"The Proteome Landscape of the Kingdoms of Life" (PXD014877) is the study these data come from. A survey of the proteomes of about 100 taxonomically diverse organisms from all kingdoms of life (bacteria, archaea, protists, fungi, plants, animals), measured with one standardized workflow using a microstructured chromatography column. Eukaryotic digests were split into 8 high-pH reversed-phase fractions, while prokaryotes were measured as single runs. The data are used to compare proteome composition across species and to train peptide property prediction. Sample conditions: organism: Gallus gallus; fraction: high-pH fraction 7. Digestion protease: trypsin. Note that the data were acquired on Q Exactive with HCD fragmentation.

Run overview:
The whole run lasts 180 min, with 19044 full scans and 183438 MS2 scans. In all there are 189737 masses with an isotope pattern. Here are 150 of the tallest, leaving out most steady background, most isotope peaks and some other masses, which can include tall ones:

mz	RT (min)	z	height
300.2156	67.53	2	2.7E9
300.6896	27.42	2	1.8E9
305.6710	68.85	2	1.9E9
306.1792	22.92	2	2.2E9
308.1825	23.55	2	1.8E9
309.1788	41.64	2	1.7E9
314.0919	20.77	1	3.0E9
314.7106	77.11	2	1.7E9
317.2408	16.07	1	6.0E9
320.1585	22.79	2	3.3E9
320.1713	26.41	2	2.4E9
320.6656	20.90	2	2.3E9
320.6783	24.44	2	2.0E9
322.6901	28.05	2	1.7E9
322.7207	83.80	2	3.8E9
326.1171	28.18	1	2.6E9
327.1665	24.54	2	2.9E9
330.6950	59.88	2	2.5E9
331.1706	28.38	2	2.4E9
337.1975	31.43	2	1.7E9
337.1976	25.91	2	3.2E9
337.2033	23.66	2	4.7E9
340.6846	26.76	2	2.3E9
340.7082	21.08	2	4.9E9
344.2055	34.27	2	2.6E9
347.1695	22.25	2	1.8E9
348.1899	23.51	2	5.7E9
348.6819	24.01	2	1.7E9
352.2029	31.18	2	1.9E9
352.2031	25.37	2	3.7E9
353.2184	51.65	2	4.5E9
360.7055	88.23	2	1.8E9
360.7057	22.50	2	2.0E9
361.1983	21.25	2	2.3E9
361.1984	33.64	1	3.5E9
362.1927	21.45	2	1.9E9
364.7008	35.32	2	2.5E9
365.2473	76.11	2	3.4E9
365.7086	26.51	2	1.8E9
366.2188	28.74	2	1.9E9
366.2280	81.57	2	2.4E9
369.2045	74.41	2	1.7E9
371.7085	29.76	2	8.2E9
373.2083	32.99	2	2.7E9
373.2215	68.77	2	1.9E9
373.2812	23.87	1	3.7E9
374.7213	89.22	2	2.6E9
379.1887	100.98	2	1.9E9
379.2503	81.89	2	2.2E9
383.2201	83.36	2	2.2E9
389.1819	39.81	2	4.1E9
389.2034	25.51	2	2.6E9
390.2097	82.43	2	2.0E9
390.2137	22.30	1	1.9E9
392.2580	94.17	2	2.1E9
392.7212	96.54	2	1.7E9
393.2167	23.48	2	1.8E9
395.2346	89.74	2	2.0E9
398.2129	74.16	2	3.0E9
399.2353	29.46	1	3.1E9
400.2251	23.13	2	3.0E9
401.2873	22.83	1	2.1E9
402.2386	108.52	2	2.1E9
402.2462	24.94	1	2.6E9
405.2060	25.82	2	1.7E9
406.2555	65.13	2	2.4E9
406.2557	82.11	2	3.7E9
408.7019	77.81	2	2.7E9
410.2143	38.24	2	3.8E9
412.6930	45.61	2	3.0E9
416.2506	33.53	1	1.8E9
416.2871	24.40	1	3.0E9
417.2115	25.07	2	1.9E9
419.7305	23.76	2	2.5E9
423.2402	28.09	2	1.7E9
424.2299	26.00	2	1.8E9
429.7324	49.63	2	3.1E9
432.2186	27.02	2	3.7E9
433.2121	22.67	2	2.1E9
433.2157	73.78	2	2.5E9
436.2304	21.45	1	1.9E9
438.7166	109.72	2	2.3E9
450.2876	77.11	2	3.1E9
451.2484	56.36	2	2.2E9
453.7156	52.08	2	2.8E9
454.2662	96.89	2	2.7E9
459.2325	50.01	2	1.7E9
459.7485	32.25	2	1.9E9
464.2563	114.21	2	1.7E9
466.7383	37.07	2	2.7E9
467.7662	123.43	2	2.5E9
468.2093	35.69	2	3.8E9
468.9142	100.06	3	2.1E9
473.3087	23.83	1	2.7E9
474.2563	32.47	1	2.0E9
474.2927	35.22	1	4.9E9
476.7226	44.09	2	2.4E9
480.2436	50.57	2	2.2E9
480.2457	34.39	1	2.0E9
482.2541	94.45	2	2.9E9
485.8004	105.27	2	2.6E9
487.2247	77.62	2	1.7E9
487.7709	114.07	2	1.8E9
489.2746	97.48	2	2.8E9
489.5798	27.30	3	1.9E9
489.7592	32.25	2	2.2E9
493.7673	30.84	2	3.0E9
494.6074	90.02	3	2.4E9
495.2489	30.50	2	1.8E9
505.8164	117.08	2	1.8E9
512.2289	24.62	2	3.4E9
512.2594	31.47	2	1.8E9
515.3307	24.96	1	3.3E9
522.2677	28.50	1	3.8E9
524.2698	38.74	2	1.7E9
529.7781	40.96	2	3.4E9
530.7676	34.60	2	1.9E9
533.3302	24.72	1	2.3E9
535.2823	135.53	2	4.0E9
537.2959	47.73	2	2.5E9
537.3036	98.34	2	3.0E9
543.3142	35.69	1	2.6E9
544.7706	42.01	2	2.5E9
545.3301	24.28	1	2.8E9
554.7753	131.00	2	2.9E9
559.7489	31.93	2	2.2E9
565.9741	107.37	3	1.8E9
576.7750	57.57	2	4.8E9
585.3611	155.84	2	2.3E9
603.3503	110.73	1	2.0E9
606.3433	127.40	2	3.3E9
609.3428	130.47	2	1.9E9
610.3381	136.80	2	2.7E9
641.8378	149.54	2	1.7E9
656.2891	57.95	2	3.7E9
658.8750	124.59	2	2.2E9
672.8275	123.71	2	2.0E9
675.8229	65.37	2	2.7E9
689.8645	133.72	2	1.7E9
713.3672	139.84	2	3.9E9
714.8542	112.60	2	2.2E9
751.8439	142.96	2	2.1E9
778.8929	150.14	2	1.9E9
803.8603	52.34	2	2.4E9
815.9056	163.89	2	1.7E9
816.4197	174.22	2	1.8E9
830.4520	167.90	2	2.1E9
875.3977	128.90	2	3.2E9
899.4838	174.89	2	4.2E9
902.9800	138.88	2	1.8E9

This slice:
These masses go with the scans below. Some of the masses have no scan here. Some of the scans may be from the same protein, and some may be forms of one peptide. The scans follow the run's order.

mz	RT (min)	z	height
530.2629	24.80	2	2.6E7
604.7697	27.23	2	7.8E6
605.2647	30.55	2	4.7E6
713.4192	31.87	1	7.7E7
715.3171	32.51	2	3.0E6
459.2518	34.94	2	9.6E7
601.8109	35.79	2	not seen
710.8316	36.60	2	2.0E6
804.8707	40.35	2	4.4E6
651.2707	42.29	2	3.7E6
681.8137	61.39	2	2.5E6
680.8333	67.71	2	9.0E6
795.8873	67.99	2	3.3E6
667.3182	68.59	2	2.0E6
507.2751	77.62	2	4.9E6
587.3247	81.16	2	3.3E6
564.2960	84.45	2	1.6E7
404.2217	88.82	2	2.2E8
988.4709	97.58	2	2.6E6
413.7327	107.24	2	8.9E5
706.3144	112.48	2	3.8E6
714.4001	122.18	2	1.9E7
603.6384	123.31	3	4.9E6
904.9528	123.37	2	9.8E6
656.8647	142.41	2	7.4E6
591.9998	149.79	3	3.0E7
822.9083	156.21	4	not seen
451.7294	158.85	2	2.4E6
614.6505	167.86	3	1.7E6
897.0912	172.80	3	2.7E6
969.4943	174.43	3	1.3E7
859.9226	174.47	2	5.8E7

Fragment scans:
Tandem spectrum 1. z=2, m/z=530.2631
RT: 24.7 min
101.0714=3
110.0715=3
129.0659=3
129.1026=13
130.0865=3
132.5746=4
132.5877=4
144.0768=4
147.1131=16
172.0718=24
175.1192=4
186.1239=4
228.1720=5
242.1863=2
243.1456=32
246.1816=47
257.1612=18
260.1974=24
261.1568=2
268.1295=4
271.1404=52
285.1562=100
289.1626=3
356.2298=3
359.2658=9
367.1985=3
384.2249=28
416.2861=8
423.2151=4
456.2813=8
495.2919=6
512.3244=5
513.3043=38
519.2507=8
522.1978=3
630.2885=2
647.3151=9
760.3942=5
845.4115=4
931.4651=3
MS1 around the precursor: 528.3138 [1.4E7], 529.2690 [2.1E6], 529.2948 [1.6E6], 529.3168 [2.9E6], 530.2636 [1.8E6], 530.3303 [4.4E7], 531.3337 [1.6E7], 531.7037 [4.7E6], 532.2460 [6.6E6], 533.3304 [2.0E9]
Suggested sequence: GAGNLQTENR
Confidence: strong
Explained peaks: 101.0714 is a2; 129.0659 is b2; 175.1192 is y1; 289.1626 is y2; 519.2507 is y4; 630.2885 is y5-NH3; 647.3151 is y5; 760.3942 is y6; 931.4651 is y8

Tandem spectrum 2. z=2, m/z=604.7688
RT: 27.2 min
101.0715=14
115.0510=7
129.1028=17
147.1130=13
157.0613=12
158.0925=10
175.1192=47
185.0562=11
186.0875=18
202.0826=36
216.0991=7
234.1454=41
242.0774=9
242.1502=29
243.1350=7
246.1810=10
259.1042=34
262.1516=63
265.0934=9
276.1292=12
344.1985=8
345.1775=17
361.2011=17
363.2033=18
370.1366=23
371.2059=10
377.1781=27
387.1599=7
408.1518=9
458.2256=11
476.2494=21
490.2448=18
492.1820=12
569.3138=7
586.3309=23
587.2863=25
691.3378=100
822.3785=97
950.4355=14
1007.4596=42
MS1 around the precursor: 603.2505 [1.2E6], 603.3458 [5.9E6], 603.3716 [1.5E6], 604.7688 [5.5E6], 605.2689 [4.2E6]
Suggested sequence: SNGQMSQVDSR
Confidence: very strong
Explained peaks: 101.0715 is Q immonium; 158.0925 is y1-NH3; 175.1192 is y1; 185.0562 is b2-NH3; 186.0875 is int GQ; 202.0826 is b2; 216.0991 is int SQ; 242.0774 is b3-NH3; 259.1042 is b3; 262.1516 is y2; 370.1366 is b4-NH3; 377.1781 is y3; 387.1599 is b4; 476.2494 is y4; 691.3378 is y6; 822.3785 is y7; 950.4355 is y8; 1007.4596 is y9

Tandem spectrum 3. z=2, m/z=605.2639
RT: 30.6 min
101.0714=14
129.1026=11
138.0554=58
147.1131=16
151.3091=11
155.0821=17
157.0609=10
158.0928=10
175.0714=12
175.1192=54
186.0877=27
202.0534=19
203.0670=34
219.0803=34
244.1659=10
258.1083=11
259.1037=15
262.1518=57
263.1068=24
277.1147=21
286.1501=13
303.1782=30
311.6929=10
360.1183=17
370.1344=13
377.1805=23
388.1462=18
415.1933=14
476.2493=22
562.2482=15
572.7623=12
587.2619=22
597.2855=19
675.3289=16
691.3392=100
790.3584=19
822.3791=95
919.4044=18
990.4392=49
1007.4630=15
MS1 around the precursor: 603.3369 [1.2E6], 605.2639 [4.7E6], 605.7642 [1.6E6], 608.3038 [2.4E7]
Relative to scan 2, the neutral mass is about 0.99 Da heavier. Recurring here: scan 2's y1, y2, y3, y4, y6, y7 and y9. Moved by the same mass: that scan's b2 to 203.0670, b4 to 388.1462.
Suggested sequence: SN(deam)GQMSQVDSR
Confidence: very strong
Explained peaks: 101.0714 is Q immonium; 158.0928 is y1-NH3; 175.0714 is a2; 175.1192 is y1; 186.0877 is int GQ; 203.0670 is b2; 219.0803 is int MS; 262.1518 is y2; 370.1344 is b4-H2O; 377.1805 is y3; 388.1462 is b4; 476.2493 is y4; 691.3392 is y6; 822.3791 is y7; 990.4392 is y9-NH3; 1007.4630 is y9

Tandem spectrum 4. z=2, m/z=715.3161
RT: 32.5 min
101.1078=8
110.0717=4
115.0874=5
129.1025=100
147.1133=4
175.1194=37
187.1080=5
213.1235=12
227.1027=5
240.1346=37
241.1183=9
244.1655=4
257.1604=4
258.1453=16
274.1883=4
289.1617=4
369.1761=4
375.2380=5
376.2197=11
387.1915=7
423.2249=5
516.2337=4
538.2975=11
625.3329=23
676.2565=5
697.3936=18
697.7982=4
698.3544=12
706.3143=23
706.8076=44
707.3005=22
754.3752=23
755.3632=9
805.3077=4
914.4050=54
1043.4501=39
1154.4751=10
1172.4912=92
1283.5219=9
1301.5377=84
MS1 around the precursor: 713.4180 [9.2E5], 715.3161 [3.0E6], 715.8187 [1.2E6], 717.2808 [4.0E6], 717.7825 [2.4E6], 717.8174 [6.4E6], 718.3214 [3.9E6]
Suggested sequence: KEEEC(cam)ESYTVR
Confidence: very strong
Explained peaks: 101.1078 is a1; 175.1194 is y1; 240.1346 is b2-H2O; 241.1183 is b2-NH3; 257.1604 is y2-NH3; 258.1453 is b2; 274.1883 is y2; 369.1761 is b3-H2O; 375.2380 is y3; 387.1915 is b3; 516.2337 is b4; 538.2975 is y4; 625.3329 is y5; 676.2565 is b5; 706.3143 is precursor-H2O^2; 706.8076 is precursor-NH3^2; 754.3752 is y6; 805.3077 is b6; 914.4050 is y7; 1043.4501 is y8; 1154.4751 is y9-H2O; 1172.4912 is y9; 1283.5219 is y10-H2O; 1301.5377 is y10

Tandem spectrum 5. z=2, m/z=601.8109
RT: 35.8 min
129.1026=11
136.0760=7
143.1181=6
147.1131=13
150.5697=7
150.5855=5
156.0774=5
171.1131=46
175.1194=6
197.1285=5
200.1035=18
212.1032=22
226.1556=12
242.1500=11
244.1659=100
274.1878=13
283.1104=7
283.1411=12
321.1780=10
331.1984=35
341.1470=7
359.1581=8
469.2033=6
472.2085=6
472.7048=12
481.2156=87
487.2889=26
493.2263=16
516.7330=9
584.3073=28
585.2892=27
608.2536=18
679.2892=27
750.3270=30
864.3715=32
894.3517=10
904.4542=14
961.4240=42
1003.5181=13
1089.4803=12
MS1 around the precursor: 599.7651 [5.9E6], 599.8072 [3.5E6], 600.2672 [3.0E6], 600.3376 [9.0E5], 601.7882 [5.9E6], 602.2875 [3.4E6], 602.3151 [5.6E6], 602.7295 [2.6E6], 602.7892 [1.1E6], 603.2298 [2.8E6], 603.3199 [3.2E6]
Suggested sequence: AQVSESQGQLR
Confidence: weak
Lower-ranked matches: QAVTNAENTVR [very weak]
Another sequence also explains some of the peaks.
Explained peaks (best match): 175.1194 is y1; 200.1035 is b2; 584.3073 is y5-NH3; 904.4542 is y8; 1003.5181 is y9

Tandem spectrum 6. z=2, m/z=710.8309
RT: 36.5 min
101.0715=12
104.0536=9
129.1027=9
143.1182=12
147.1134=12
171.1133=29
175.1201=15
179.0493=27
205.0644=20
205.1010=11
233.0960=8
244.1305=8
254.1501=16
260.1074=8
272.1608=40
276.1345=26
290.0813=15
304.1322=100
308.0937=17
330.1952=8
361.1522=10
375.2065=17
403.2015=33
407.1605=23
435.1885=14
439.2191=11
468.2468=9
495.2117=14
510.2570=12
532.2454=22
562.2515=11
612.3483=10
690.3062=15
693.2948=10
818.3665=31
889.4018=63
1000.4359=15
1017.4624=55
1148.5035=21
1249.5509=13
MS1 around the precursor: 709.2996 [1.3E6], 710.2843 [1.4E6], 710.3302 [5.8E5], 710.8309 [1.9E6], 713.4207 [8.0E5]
Suggested sequence: VATMQAQQEEER as its M+1 isotope
Confidence: very strong
Explained peaks: 101.0715 is Q immonium; 104.0536 is M immonium; 143.1182 is a2; 171.1133 is b2; 175.1201 is y1; 205.1010 is int TM-CO; 233.0960 is int TM; 254.1501 is b3-H2O; 260.1074 is int MQ; 272.1608 is b3; 304.1322 is int ATM; 361.1522 is int TMQ; 375.2065 is a4; 403.2015 is b4; 562.2515 is y4; 690.3062 is y5; 818.3665 is y6; 889.4018 is y7; 1000.4359 is y8-NH3; 1017.4624 is y8; 1148.5035 is y9; 1249.5509 is y10

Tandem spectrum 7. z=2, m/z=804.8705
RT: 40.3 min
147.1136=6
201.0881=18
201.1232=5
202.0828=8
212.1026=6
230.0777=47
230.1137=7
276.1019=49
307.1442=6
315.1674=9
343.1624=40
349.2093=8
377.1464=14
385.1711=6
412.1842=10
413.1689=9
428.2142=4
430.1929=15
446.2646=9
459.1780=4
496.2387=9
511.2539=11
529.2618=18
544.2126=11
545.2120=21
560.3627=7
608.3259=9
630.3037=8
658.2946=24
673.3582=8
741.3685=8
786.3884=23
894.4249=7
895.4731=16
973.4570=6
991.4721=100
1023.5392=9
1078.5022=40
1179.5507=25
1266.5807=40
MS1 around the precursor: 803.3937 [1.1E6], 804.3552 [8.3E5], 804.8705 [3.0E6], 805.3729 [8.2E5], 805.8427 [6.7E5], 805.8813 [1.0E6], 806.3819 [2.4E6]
Suggested sequence: NN(deam)LSTSPGNDTTTSAK
Confidence: moderate
Lower-ranked matches: N(deam)NLSTSPGNDTTTSAK [very weak]
The site of the modification is ambiguous.
Explained peaks (best match): 147.1136 is y1; 201.1232 is y2-NH3; 202.0828 is a2; 230.0777 is b2; 315.1674 is a3; 343.1624 is b3; 412.1842 is b4-H2O; 413.1689 is b4-NH3; 430.1929 is b4; 496.2387 is y10^2; 608.3259 is y6; 894.4249 is y9; 973.4570 is y10-H2O; 991.4721 is y10; 1078.5022 is y11; 1179.5507 is y12; 1266.5807 is y13

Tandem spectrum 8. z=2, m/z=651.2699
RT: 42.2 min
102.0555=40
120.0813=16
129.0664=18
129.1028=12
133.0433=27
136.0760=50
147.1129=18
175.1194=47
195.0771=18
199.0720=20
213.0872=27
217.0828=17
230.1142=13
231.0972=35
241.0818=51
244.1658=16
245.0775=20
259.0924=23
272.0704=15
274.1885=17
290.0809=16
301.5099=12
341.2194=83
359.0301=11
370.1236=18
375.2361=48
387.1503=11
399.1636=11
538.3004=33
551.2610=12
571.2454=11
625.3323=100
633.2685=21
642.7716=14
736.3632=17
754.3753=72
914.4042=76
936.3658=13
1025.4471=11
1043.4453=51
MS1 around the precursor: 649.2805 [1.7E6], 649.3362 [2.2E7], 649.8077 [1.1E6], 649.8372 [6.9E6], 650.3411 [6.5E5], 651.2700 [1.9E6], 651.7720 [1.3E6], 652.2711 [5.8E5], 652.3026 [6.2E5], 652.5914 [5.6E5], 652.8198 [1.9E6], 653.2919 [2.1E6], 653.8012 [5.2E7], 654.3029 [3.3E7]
Relative to scan 4, this peptide measures about 128.09 Da lighter. The peaks in common include that scan's y1, y2, y3, y4, y5, y6, y7 and y8. Moved by the same mass: that scan's b3 to 259.0924 (b2 here).
Suggested sequence: EEEC(cam)ESYTVR
Confidence: very strong
Explained peaks: 102.0555 is a1; 133.0433 is C(cam) immonium; 136.0760 is Y immonium; 175.1194 is y1; 199.0720 is int ES-H2O; 217.0828 is int ES; 231.0972 is a2; 241.0818 is b2-H2O; 259.0924 is b2; 272.0704 is int EC(cam)-H2O; 274.1885 is y2; 290.0809 is int EC(cam); 370.1236 is b3-H2O; 375.2361 is y3; 538.3004 is y4; 625.3323 is y5; 736.3632 is y6-H2O; 754.3753 is y6; 914.4042 is y7; 1025.4471 is y8-H2O; 1043.4453 is y8

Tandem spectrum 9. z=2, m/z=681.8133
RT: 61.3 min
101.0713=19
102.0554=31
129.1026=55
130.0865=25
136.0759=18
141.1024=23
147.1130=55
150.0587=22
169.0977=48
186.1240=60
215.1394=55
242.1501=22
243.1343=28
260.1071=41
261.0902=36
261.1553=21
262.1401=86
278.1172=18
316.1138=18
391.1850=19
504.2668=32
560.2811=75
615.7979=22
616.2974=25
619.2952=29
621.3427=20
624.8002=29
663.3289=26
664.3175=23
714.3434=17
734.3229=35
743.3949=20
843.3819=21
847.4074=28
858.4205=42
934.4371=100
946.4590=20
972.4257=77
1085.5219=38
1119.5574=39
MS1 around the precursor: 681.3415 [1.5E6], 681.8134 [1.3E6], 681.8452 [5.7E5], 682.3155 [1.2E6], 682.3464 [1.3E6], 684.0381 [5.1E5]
Suggested sequence: KAEEQQEELQM
Confidence: very strong
Explained peaks: 101.0713 is Q immonium; 102.0554 is E immonium; 150.0587 is y1; 260.1071 is y2-H2O; 261.0902 is y2-NH3; 278.1172 is y2; 714.3434 is b6; 843.3819 is b7; 972.4257 is b8; 1085.5219 is b9

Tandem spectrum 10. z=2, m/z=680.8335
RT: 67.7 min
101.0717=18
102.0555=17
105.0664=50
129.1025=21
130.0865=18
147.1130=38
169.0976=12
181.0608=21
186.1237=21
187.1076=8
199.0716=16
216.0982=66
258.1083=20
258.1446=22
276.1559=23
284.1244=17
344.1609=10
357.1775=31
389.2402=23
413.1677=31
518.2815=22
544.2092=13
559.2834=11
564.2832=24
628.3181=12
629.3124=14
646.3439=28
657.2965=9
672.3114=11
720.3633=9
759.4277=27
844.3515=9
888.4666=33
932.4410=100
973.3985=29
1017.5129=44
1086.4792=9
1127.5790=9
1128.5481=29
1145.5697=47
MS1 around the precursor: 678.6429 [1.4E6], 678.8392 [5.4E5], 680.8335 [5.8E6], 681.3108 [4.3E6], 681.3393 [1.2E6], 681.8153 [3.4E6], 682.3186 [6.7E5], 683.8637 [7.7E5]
Suggested sequence: SQQEEIQELEK
Confidence: very strong
Explained peaks: 101.0717 is Q immonium; 102.0555 is E immonium; 129.1025 is y1-H2O; 130.0865 is y1-NH3; 147.1130 is y1; 199.0716 is b2-NH3; 216.0982 is b2; 258.1083 is int QE; 258.1446 is y2-H2O; 276.1559 is y2; 344.1609 is b3; 389.2402 is y3; 518.2815 is y4; 564.2832 is y9-H2O^2; 629.3124 is y5-NH3; 646.3439 is y5; 759.4277 is y6; 888.4666 is y7; 1017.5129 is y8; 1128.5481 is y9-NH3; 1145.5697 is y9

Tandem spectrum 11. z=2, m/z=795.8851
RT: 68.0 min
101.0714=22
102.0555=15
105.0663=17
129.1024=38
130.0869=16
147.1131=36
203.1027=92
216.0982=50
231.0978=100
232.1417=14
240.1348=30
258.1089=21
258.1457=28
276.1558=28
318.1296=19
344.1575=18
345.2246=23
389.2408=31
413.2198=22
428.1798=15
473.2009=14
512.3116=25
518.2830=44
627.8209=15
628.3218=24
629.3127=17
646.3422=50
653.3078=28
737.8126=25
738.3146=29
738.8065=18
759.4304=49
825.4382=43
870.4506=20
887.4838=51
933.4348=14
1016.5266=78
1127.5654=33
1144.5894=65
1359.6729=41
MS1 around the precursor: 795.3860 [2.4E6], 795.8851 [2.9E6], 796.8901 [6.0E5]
Suggested sequence: TESQQEQIQELEK as its M+1 isotope
Confidence: very strong
Explained peaks: 101.0714 is Q immonium; 102.0555 is E immonium; 129.1024 is y1-H2O; 130.0869 is y1-NH3; 147.1131 is y1; 203.1027 is a2; 216.0982 is int SQ; 231.0978 is b2; 258.1089 is int QE; 258.1457 is y2-H2O; 276.1558 is y2; 318.1296 is b3; 344.1575 is int SQQ; 389.2408 is y3; 428.1798 is b4-H2O; 473.2009 is int ESQQ; 518.2830 is y4; 627.8209 is y10-H2O^2; 628.3218 is y10-H2O^2 isotope; 629.3127 is y5-NH3; 646.3422 is y5; 759.4304 is y6; 870.4506 is y7-NH3; 887.4838 is y7; 1016.5266 is y8; 1127.5654 is y9-NH3; 1144.5894 is y9; 1359.6729 is y11

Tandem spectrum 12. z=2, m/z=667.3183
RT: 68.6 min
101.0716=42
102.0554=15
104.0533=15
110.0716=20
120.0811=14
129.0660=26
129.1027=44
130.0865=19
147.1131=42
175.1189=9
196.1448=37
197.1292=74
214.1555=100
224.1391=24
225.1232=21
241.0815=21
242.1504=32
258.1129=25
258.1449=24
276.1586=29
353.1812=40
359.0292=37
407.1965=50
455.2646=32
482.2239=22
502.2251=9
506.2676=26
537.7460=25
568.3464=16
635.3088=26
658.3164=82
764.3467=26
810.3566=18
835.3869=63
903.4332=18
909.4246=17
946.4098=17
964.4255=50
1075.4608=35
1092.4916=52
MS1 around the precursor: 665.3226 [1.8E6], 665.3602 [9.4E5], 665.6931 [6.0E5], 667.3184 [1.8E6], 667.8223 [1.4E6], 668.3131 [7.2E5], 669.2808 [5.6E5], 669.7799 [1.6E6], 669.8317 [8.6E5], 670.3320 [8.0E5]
Suggested sequence: QIQEAEEVMEK
Confidence: very strong
Explained peaks: 101.0716 is a1; 102.0554 is E immonium; 104.0533 is M immonium; 129.1027 is y1-H2O; 130.0865 is y1-NH3; 147.1131 is y1; 214.1555 is a2; 224.1391 is b2-H2O; 225.1232 is b2-NH3; 242.1504 is b2; 258.1449 is y2-H2O; 276.1586 is y2; 353.1812 is b3-NH3; 407.1965 is y3; 482.2239 is b4-NH3; 506.2676 is y4; 537.7460 is y9-H2O^2; 635.3088 is y5; 658.3164 is precursor-H2O^2; 764.3467 is y6; 810.3566 is b7-H2O; 835.3869 is y7; 909.4246 is b8-H2O; 964.4255 is y8; 1075.4608 is y9-NH3; 1092.4916 is y9

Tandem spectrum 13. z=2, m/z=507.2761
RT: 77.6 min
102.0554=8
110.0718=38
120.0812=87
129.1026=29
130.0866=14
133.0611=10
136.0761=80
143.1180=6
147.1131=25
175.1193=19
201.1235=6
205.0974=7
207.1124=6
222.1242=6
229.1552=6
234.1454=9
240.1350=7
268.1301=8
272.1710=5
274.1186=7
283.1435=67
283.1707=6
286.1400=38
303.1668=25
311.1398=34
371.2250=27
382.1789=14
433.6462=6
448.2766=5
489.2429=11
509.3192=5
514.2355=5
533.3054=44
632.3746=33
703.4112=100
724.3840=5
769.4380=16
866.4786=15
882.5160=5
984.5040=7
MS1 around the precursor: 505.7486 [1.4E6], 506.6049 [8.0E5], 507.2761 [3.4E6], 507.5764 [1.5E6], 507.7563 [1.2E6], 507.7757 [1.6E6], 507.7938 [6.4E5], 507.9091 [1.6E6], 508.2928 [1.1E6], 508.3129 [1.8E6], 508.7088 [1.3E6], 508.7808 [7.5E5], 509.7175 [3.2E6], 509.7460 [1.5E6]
Suggested sequence: FYAVGTTVR
Confidence: very strong
Explained peaks: 120.0812 is F immonium; 136.0761 is Y immonium; 175.1193 is y1; 201.1235 is int TV; 283.1435 is a2; 311.1398 is b2; 382.1789 is b3; 533.3054 is y5; 632.3746 is y6; 703.4112 is y7; 866.4786 is y8

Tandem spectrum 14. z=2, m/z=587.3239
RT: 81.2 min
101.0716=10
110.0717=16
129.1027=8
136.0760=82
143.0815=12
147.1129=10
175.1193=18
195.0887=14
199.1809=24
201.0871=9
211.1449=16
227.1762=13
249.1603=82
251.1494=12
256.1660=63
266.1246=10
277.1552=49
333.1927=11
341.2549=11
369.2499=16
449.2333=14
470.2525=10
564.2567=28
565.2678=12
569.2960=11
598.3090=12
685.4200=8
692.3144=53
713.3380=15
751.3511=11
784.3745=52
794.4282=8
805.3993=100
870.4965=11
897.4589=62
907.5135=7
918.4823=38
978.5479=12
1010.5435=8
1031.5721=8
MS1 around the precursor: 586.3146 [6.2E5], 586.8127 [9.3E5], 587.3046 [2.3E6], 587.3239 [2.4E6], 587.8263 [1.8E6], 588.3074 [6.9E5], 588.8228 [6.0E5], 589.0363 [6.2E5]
Suggested sequence: AALILQTC(cam)QR
Confidence: very strong
Explained peaks: 101.0716 is Q immonium; 143.0815 is b2; 175.1193 is y1; 256.1660 is b3; 341.2549 is a4; 369.2499 is b4; 564.2567 is y4; 692.3144 is y5; 805.3993 is y6; 918.4823 is y7; 1031.5721 is y8
Probable second peptide in the scan: YLIADQHWK/2 at m/z 587.31, with 147.1129 is y1; 277.1552 is b2; 333.1927 is y2; 470.2525 is y3; 598.3090 is y4; 713.3380 is y5; 784.3745 is y6; 897.4589 is y7; 1010.5435 is y8

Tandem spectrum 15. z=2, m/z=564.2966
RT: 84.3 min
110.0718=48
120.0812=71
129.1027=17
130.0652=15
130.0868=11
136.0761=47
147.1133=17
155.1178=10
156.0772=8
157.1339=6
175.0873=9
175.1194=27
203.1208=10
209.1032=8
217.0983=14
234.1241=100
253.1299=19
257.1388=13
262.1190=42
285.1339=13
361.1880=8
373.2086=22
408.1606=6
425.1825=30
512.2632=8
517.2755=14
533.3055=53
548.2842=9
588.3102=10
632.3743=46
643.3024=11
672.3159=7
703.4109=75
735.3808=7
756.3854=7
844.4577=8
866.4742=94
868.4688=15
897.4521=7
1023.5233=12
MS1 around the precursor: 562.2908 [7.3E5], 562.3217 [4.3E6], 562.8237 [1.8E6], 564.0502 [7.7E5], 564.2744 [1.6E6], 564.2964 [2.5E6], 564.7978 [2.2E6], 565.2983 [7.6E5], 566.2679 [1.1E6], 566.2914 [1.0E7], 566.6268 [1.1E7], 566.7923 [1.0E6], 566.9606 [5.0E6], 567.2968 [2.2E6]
Compared with scan 13, the neutral mass is about 114.04 Da heavier. The peaks in common include scan 13's y1, y5, y6, y7 and y8. Shifted by that mass: that scan's b2 to 425.1825 (b3 here).
Suggested sequence: NFYAVGTTVR
Confidence: very strong
Explained peaks: 120.0812 is F immonium; 136.0761 is Y immonium; 175.1194 is y1; 234.1241 is a2; 262.1190 is b2; 408.1606 is b3-NH3; 425.1825 is b3; 533.3055 is y5; 632.3743 is y6; 703.4109 is y7; 866.4742 is y8

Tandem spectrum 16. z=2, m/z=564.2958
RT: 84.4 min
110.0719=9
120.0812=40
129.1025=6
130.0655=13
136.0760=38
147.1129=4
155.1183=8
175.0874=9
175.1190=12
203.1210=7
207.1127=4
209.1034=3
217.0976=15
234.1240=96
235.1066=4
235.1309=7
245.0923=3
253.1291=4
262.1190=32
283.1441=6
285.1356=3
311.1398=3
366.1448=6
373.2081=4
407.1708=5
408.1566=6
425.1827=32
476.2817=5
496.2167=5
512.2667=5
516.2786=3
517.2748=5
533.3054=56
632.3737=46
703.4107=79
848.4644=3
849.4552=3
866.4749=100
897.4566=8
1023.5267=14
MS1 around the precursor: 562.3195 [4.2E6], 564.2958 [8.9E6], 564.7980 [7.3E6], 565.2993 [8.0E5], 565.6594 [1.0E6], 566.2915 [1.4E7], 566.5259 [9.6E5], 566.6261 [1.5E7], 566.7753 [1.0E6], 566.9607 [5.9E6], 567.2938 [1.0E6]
The same precursor as scan 15 and at about the same time. The peaks in common include that scan's b2, b3, y1, y5, y6, y7 and y8.
Suggested sequence: NFYAVGTTVR
Confidence: very strong
Explained peaks: 120.0812 is F immonium; 136.0760 is Y immonium; 175.1190 is y1; 207.1127 is int YA-CO; 234.1240 is a2; 235.1066 is int YA; 245.0923 is b2-NH3; 262.1190 is b2; 283.1441 is int FY-CO; 311.1398 is int FY; 407.1708 is b3-H2O; 408.1566 is b3-NH3; 425.1827 is b3; 476.2817 is y4; 496.2167 is b4; 516.2786 is y5-NH3; 533.3054 is y5; 632.3737 is y6; 703.4107 is y7; 848.4644 is y8-H2O; 849.4552 is y8-NH3; 866.4749 is y8

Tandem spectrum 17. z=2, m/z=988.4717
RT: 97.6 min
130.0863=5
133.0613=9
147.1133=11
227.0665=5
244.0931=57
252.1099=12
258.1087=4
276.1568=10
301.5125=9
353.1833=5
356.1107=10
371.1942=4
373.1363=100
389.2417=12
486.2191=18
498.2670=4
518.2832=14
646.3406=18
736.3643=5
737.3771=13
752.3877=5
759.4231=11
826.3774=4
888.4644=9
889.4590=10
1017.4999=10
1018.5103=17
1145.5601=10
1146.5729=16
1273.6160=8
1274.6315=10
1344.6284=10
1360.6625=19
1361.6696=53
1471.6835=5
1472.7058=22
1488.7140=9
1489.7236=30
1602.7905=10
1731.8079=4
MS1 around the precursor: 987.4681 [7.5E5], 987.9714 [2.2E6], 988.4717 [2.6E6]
Suggested sequence: DQEIQSQQEEIQELEK as its M+2 isotope
Confidence: very strong
Explained peaks: 130.0863 is y1-NH3; 147.1133 is y1; 227.0665 is b2-NH3; 244.0931 is b2; 258.1087 is int QE; 276.1568 is y2; 353.1833 is int QEI-H2O; 356.1107 is b3-NH3; 371.1942 is int QEI; 373.1363 is b3; 389.2417 is y3; 486.2191 is b4; 518.2832 is y4; 646.3406 is y5; 759.4231 is y6; 888.4644 is y7; 1017.4999 is y8; 1018.5103 is y8 isotope; 1145.5601 is y9; 1146.5729 is y9 isotope; 1273.6160 is y10; 1360.6625 is y11; 1361.6696 is y11 isotope; 1471.6835 is y12-NH3; 1488.7140 is y12; 1489.7236 is y12 isotope

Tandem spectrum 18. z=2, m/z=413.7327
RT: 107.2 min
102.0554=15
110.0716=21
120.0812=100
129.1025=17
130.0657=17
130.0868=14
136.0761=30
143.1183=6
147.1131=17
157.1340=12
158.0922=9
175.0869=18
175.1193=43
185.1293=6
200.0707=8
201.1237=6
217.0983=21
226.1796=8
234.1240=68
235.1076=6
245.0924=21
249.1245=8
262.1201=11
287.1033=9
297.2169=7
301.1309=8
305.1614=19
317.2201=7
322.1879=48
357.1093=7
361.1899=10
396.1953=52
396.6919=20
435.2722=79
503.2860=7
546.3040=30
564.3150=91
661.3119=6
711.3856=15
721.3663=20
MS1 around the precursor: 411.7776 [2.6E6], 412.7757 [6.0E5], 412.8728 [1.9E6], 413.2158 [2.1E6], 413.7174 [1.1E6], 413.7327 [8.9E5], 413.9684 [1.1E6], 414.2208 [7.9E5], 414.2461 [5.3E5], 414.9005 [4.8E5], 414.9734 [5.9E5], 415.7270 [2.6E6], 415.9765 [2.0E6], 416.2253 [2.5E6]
Suggested sequence: none found

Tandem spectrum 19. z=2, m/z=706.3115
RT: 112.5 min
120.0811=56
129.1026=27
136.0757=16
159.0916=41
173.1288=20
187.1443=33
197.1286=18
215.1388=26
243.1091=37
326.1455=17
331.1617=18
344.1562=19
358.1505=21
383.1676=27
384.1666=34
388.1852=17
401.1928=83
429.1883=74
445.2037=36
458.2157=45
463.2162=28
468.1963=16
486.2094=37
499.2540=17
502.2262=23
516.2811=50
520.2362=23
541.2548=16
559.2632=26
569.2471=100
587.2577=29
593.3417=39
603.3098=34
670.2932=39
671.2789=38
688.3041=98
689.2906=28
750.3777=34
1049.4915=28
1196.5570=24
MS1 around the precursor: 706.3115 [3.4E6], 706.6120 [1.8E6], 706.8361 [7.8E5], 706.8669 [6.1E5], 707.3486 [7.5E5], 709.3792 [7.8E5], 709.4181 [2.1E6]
Suggested sequence: no peptide assigned

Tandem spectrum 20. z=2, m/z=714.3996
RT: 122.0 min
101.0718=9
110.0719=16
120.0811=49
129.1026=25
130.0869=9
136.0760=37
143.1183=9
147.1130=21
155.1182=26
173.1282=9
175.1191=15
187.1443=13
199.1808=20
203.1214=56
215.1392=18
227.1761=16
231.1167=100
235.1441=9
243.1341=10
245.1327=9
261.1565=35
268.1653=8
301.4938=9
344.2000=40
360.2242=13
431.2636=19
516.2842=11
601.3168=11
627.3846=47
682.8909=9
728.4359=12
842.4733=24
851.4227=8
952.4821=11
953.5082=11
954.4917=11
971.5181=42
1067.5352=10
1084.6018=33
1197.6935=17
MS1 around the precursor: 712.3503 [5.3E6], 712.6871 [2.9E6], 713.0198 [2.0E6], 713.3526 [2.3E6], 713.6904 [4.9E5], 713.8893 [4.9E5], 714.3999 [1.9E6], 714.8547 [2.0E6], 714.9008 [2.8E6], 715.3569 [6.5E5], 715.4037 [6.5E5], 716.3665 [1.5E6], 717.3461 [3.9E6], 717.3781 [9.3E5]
Suggested sequence: VMLLENTPVAVNK
Confidence: very strong
Explained peaks: 129.1026 is y1-H2O; 130.0869 is y1-NH3; 147.1130 is y1; 199.1808 is int LL-CO; 203.1214 is a2; 215.1392 is int LE-CO; 227.1761 is int LL; 231.1167 is b2; 243.1341 is int LE; 245.1327 is int ML; 261.1565 is y2; 268.1653 is int PVA; 344.2000 is b3; 360.2242 is y3; 431.2636 is y4; 627.3846 is y6; 728.4359 is y7; 842.4733 is y8; 953.5082 is y9-H2O; 954.4917 is y9-NH3; 971.5181 is y9; 1084.6018 is y10; 1197.6935 is y11

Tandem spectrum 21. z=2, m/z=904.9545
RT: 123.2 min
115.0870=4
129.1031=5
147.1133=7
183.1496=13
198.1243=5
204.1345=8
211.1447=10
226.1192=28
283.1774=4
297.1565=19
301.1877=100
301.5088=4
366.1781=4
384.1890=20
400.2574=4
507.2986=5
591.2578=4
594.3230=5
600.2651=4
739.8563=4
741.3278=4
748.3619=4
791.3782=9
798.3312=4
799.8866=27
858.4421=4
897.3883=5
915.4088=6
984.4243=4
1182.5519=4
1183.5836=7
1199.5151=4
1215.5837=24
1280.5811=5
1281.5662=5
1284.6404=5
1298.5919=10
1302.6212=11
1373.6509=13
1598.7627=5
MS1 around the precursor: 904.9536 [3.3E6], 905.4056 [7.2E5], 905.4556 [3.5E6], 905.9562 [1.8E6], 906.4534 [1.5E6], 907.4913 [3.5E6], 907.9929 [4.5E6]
Suggested sequence: PLPQASPMEGWNTVPGK
Confidence: very strong
Explained peaks: 129.1031 is y1-H2O; 147.1133 is y1; 183.1496 is a2; 198.1243 is int PQ-CO; 204.1345 is y2; 211.1447 is b2; 226.1192 is int PQ; 283.1774 is y3-H2O; 297.1565 is int PQA; 301.1877 is y3; 384.1890 is int PQAS; 400.2574 is y4; 507.2986 is b5; 594.3230 is b6; 791.3782 is y15-NH3^2; 799.8866 is y15^2; 858.4421 is y8; 1215.5837 is y11; 1302.6212 is y12; 1373.6509 is y13; 1598.7627 is y15

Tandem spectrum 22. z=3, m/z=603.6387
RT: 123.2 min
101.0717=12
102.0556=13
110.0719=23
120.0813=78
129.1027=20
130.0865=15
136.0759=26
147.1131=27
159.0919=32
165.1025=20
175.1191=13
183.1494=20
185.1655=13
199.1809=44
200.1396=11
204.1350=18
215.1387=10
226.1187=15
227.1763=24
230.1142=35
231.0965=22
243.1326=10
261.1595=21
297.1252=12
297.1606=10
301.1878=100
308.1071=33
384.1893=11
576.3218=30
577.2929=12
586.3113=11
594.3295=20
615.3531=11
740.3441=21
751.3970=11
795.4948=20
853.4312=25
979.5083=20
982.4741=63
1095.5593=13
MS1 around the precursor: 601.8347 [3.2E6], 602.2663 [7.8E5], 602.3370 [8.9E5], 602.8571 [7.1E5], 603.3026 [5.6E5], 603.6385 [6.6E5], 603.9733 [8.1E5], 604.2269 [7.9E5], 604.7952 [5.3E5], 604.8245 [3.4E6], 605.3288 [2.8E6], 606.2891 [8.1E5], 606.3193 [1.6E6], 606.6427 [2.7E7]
Same neutral mass as scan 21, at another charge and at about the same time. Shared peaks include scan 21's b6, y1, y2 and y3.
Suggested sequence: PLPQASPMEGWNTVPGK
Confidence: strong
Explained peaks: 101.0717 is Q immonium; 102.0556 is E immonium; 129.1027 is y1-H2O; 130.0865 is y1-NH3; 147.1131 is y1; 159.0919 is W immonium; 183.1494 is a2; 204.1350 is y2; 301.1878 is y3; 384.1893 is int PQAS; 576.3218 is b6-H2O; 594.3295 is b6; 615.3531 is y6

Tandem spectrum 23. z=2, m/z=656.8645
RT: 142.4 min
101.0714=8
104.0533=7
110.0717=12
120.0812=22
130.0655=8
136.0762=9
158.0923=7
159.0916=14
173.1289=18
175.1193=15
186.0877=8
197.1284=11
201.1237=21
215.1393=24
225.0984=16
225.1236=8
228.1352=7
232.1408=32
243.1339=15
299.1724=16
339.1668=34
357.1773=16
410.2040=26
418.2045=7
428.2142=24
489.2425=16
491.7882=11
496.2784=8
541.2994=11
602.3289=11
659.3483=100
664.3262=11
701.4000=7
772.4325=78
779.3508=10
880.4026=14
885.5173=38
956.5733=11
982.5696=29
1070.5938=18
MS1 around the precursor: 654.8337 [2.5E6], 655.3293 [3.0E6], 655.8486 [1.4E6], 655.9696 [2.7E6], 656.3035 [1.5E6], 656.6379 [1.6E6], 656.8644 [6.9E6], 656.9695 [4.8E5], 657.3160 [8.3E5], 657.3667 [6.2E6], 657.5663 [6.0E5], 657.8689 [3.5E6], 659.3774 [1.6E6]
Suggested sequence: ELNALIGLAADGR
Confidence: very strong
Explained peaks: 158.0923 is y1-NH3; 175.1193 is y1; 186.0877 is int NA; 215.1393 is a2; 225.1236 is b2-H2O; 228.1352 is int LN; 232.1408 is y2; 243.1339 is b2; 299.1724 is int LNA; 339.1668 is b3-H2O; 357.1773 is b3; 410.2040 is b4-H2O; 418.2045 is y4; 428.2142 is b4; 489.2425 is y5; 541.2994 is b5; 602.3289 is y6; 659.3483 is y7; 772.4325 is y8; 885.5173 is y9; 1070.5938 is y11

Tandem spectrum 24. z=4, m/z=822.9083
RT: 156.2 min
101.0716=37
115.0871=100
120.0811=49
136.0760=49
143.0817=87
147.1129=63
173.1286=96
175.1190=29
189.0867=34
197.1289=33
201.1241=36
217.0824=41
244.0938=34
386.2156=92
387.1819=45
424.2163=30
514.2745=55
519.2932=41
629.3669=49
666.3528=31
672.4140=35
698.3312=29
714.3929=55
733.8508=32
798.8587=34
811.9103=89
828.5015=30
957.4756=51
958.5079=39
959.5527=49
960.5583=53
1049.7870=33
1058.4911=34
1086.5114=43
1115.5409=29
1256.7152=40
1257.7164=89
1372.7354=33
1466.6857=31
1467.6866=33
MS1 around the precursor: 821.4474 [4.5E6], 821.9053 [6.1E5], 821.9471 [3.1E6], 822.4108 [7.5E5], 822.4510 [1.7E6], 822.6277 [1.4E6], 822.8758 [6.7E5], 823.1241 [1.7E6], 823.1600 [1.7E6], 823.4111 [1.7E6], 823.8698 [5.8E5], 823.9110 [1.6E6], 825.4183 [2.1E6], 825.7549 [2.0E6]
Suggested sequence: SLPVYPHNPWFQEAPPTQIENETVQPNR
Confidence: strong
Explained peaks: 101.0716 is Q immonium; 120.0811 is F immonium; 136.0760 is Y immonium; 173.1286 is a2; 175.1190 is y1; 201.1241 is b2; 386.2156 is y3; 424.2163 is int PPTQ; 514.2745 is y4; 714.3929 is y6; 811.9103 is y14^2; 957.4756 is y8; 1086.5114 is y9

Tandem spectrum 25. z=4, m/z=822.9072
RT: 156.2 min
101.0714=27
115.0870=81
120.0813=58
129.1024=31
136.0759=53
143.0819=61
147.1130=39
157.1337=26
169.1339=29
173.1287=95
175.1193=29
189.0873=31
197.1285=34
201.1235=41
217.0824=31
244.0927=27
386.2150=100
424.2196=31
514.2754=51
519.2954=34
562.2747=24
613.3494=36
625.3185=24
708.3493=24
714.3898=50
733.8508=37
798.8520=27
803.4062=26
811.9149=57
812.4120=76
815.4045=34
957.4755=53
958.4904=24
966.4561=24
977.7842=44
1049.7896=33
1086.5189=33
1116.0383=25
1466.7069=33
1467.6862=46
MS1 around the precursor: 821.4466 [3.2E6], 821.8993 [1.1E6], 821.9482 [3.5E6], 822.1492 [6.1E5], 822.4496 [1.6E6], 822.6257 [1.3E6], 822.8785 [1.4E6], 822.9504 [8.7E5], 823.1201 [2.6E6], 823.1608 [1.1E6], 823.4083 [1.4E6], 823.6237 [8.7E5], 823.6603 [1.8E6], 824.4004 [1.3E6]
Same precursor as scan 24 and at about the same time. Recurring here: that scan's b2, y1, y3, y4, y6, y8, y9 and y14^2.
Suggested sequence: SLPVYPHNPWFQEAPPTQIENETVQPNR
Confidence: strong
Explained peaks: 101.0714 is Q immonium; 120.0813 is F immonium; 136.0759 is Y immonium; 169.1339 is int PV-CO; 173.1287 is a2; 175.1193 is y1; 197.1285 is int PV; 201.1235 is b2; 244.0927 is int EN; 386.2150 is y3; 424.2196 is int PPTQ; 514.2754 is y4; 708.3493 is int PVYPHN; 714.3898 is y6; 811.9149 is y14^2; 812.4120 is y14^2 isotope; 957.4755 is y8; 1086.5189 is y9

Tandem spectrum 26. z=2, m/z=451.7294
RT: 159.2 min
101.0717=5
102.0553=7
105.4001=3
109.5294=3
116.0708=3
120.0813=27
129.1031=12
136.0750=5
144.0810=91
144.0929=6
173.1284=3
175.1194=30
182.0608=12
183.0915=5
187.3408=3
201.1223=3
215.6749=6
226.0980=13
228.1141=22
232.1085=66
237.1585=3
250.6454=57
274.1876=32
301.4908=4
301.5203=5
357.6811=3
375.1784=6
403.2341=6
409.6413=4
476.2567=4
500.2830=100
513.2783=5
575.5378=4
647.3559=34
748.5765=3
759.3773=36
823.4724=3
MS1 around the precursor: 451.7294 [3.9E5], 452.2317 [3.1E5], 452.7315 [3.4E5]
Suggested sequence: no reliable match

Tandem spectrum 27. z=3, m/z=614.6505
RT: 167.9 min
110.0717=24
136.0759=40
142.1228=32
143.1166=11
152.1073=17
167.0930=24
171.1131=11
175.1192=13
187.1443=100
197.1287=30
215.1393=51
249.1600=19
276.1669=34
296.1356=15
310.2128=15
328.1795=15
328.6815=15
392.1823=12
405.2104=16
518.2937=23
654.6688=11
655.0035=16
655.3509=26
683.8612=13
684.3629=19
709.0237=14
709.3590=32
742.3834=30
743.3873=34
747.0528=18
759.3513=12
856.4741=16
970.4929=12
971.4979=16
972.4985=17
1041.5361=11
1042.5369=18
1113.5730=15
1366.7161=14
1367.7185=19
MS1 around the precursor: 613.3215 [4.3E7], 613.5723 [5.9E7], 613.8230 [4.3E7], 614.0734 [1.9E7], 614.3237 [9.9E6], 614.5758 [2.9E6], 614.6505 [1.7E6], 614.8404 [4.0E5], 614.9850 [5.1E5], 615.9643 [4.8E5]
Suggested sequence: GLVLTLLAEDHFQDDR
Confidence: weak
Explained peaks: 110.0717 is H immonium; 143.1166 is a2; 171.1131 is b2; 175.1192 is y1; 655.3509 is b12^2

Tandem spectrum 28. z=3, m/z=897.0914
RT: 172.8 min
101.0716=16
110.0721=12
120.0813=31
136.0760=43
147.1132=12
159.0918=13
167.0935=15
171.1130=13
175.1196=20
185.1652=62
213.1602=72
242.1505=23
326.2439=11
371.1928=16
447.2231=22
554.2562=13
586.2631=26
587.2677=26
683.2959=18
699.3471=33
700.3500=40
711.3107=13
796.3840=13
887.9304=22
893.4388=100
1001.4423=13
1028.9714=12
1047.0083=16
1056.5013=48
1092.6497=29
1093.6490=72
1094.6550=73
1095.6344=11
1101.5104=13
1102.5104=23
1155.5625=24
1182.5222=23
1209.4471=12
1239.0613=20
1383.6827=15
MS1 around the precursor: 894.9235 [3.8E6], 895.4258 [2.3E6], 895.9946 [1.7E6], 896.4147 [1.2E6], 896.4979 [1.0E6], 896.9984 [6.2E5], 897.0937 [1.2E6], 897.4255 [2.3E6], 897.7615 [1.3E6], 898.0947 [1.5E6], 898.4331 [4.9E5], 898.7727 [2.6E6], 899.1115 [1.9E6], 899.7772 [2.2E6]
Suggested sequence: VLLC(cam)FSN(deam)GNHYDIVYPIEYSER
Confidence: moderate
Lower-ranked matches: VLLC(cam)FSNGN(deam)HYDIVYPIEYSER [very weak]
The site of the modification is ambiguous.
Explained peaks (best match): 110.0721 is H immonium; 120.0813 is F immonium; 136.0760 is Y immonium; 175.1196 is y1; 185.1652 is a2; 213.1602 is b2; 326.2439 is b3; 447.2231 is y7^2; 554.2562 is y4; 683.2959 is y5; 711.3107 is b12^2; 796.3840 is y6; 893.4388 is y7; 1028.9714 is y17^2; 1056.5013 is y8; 1102.5104 is y18^2; 1155.5625 is y9; 1182.5222 is y19^2; 1239.0613 is y20^2; 1383.6827 is y11

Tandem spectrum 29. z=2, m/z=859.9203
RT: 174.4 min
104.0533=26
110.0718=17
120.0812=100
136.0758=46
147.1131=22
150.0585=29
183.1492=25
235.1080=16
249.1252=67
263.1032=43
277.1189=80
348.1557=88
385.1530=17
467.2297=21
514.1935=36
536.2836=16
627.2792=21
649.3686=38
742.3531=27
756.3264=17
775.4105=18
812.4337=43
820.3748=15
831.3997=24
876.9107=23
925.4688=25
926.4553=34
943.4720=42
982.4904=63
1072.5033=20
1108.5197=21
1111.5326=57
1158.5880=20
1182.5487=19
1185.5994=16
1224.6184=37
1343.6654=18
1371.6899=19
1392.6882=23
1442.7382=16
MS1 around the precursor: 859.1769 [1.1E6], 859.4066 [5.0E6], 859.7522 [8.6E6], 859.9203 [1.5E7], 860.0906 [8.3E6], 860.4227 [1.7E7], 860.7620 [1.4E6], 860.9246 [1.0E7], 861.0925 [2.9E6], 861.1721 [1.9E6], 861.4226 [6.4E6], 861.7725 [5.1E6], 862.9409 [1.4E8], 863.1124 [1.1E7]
Suggested sequence: FEAFIEGPFEEYLK
Confidence: very strong
Explained peaks: 120.0812 is F immonium; 136.0758 is Y immonium; 147.1131 is y1; 249.1252 is a2; 277.1189 is b2; 348.1557 is b3; 925.4688 is y7; 982.4904 is y8; 1111.5326 is y9; 1224.6184 is y10; 1371.6899 is y11
Probable second peptide in the scan: HGLEVIYMIEPIDEYC(cam)VQQLK/3 at m/z 859.76, with 536.2836 is b5; 649.3686 is b6; 775.4105 is y6; 812.4337 is b7; 943.4720 is b8; 1182.5487 is y9; 1185.5994 is b10; 1392.6882 is y11

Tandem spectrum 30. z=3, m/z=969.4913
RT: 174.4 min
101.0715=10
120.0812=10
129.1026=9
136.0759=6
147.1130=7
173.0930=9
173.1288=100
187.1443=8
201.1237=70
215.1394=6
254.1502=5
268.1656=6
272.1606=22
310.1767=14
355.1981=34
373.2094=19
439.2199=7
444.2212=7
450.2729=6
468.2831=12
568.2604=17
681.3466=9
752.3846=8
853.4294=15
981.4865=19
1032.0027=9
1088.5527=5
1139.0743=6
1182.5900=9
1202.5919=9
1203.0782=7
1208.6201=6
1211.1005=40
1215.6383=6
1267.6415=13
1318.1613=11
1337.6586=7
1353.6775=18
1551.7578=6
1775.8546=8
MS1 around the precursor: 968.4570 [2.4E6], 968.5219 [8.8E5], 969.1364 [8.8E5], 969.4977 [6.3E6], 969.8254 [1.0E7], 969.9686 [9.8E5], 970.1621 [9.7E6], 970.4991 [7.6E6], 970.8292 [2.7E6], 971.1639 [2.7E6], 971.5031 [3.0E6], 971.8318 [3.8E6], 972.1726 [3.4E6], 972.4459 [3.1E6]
Suggested sequence: TVATIGSTLTSVSHDVENIQTAIEEYK
Confidence: very strong
Explained peaks: 101.0715 is Q immonium; 129.1026 is y1-H2O; 136.0759 is Y immonium; 147.1130 is y1; 173.0930 is int AT; 173.1288 is a2; 187.1443 is int TI-CO; 201.1237 is b2; 215.1394 is int TI; 254.1502 is b3-H2O; 272.1606 is b3; 310.1767 is y2; 355.1981 is b4-H2O; 373.2094 is b4; 439.2199 is y3; 468.2831 is b5-H2O; 568.2604 is y4; 681.3466 is y5; 752.3846 is y6; 853.4294 is y7; 981.4865 is y8; 1032.0027 is y18^2; 1088.5527 is y19^2; 1139.0743 is y20^2; 1182.5900 is y21^2; 1202.5919 is y22-NH3^2; 1208.6201 is y10; 1211.1005 is y22^2; 1267.6415 is y23^2; 1318.1613 is y24^2; 1337.6586 is y11; 1353.6775 is y25^2; 1551.7578 is y13; 1775.8546 is y15

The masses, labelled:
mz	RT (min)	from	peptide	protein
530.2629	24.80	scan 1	GAGNLQTENR	OTUD4
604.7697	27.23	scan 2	SNGQMSQVDSR	OTUD4
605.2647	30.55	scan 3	SN(deam)GQMSQVDSR	OTUD4
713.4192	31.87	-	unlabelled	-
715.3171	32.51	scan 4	KEEEC(cam)ESYTVR	PTPRA
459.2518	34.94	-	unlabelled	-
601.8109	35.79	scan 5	AQVSESQGQLR (only a guess)	OTUD4, if the peptide is right
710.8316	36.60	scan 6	VATMQAQQEEER as its M+1 isotope	CEP250
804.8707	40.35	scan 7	NN(deam)LSTSPGNDTTTSAK (site uncertain)	EFCAB14
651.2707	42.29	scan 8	EEEC(cam)ESYTVR	PTPRA
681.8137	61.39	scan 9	KAEEQQEELQM	CEP250
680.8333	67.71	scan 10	SQQEEIQELEK	CEP250
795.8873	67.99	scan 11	TESQQEQIQELEK as its M+1 isotope	CEP250
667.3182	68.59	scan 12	QIQEAEEVMEK	CEP250
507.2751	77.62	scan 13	FYAVGTTVR	CD55
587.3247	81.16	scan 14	AALILQTC(cam)QR	HPS4
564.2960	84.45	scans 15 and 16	NFYAVGTTVR	CD55
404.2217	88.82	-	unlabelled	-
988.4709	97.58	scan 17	DQEIQSQQEEIQELEK as its M+2 isotope	CEP250
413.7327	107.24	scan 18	unlabelled	-
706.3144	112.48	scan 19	unlabelled	-
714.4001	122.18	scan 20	VMLLENTPVAVNK	EFCAB14
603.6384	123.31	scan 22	PLPQASPMEGWNTVPGK	OTUD4
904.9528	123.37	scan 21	PLPQASPMEGWNTVPGK	OTUD4
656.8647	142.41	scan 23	ELNALIGLAADGR	EFCAB14
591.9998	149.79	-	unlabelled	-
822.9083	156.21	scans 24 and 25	SLPVYPHNPWFQEAPPTQIENETVQPNR	OTUD4
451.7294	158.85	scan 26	unlabelled	-
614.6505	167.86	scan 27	GLVLTLLAEDHFQDDR (uncertain)	HPS4, if the peptide is right
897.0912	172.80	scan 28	VLLC(cam)FSN(deam)GNHYDIVYPIEYSER (site uncertain)	OTUD4
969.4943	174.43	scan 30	TVATIGSTLTSVSHDVENIQTAIEEYK	EFCAB14
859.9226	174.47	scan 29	FEAFIEGPFEEYLK	OTUD4

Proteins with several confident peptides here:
- Scans 1, 2, 3, 21, 22, 24, 25, 28 and 29: 6 peptides of OTU domain-containing protein 4 (OTUD4, A0A8V0XSK6). These scans cover residues 81-94, 141-162, 337-353, 725-752, 762-772 and 999-1008 of its 1155 residues. Scan 5 may belong here too.
- Scans 4 and 8: 2 peptides of Receptor-type tyrosine-protein phosphatase alpha (PTPRA, P18433, Homo sapiens). These scans cover residues 664-674 of its 802 residues.
- Scans 6, 9, 10, 11, 12 and 17: 6 peptides of Centrosomal protein 250 (CEP250, A0A8V0ZC94). These scans cover residues 636-646, 868-879, 1510-1522, 1577-1592 and 1880-1890 of its 2594 residues.
- Scans 7, 20, 23 and 30: 4 peptides of EF-hand calcium binding domain 14 (EFCAB14, A0A8V0ZQF6). These scans cover residues 23-35, 210-236, 309-321 and 326-341 of its 498 residues.
- Scans 13, 15 and 16: 2 peptides of CD55 molecule (Cromer blood group) (CD55, A0A8V1ACZ0). These scans cover residues 156-165 of its 359 residues.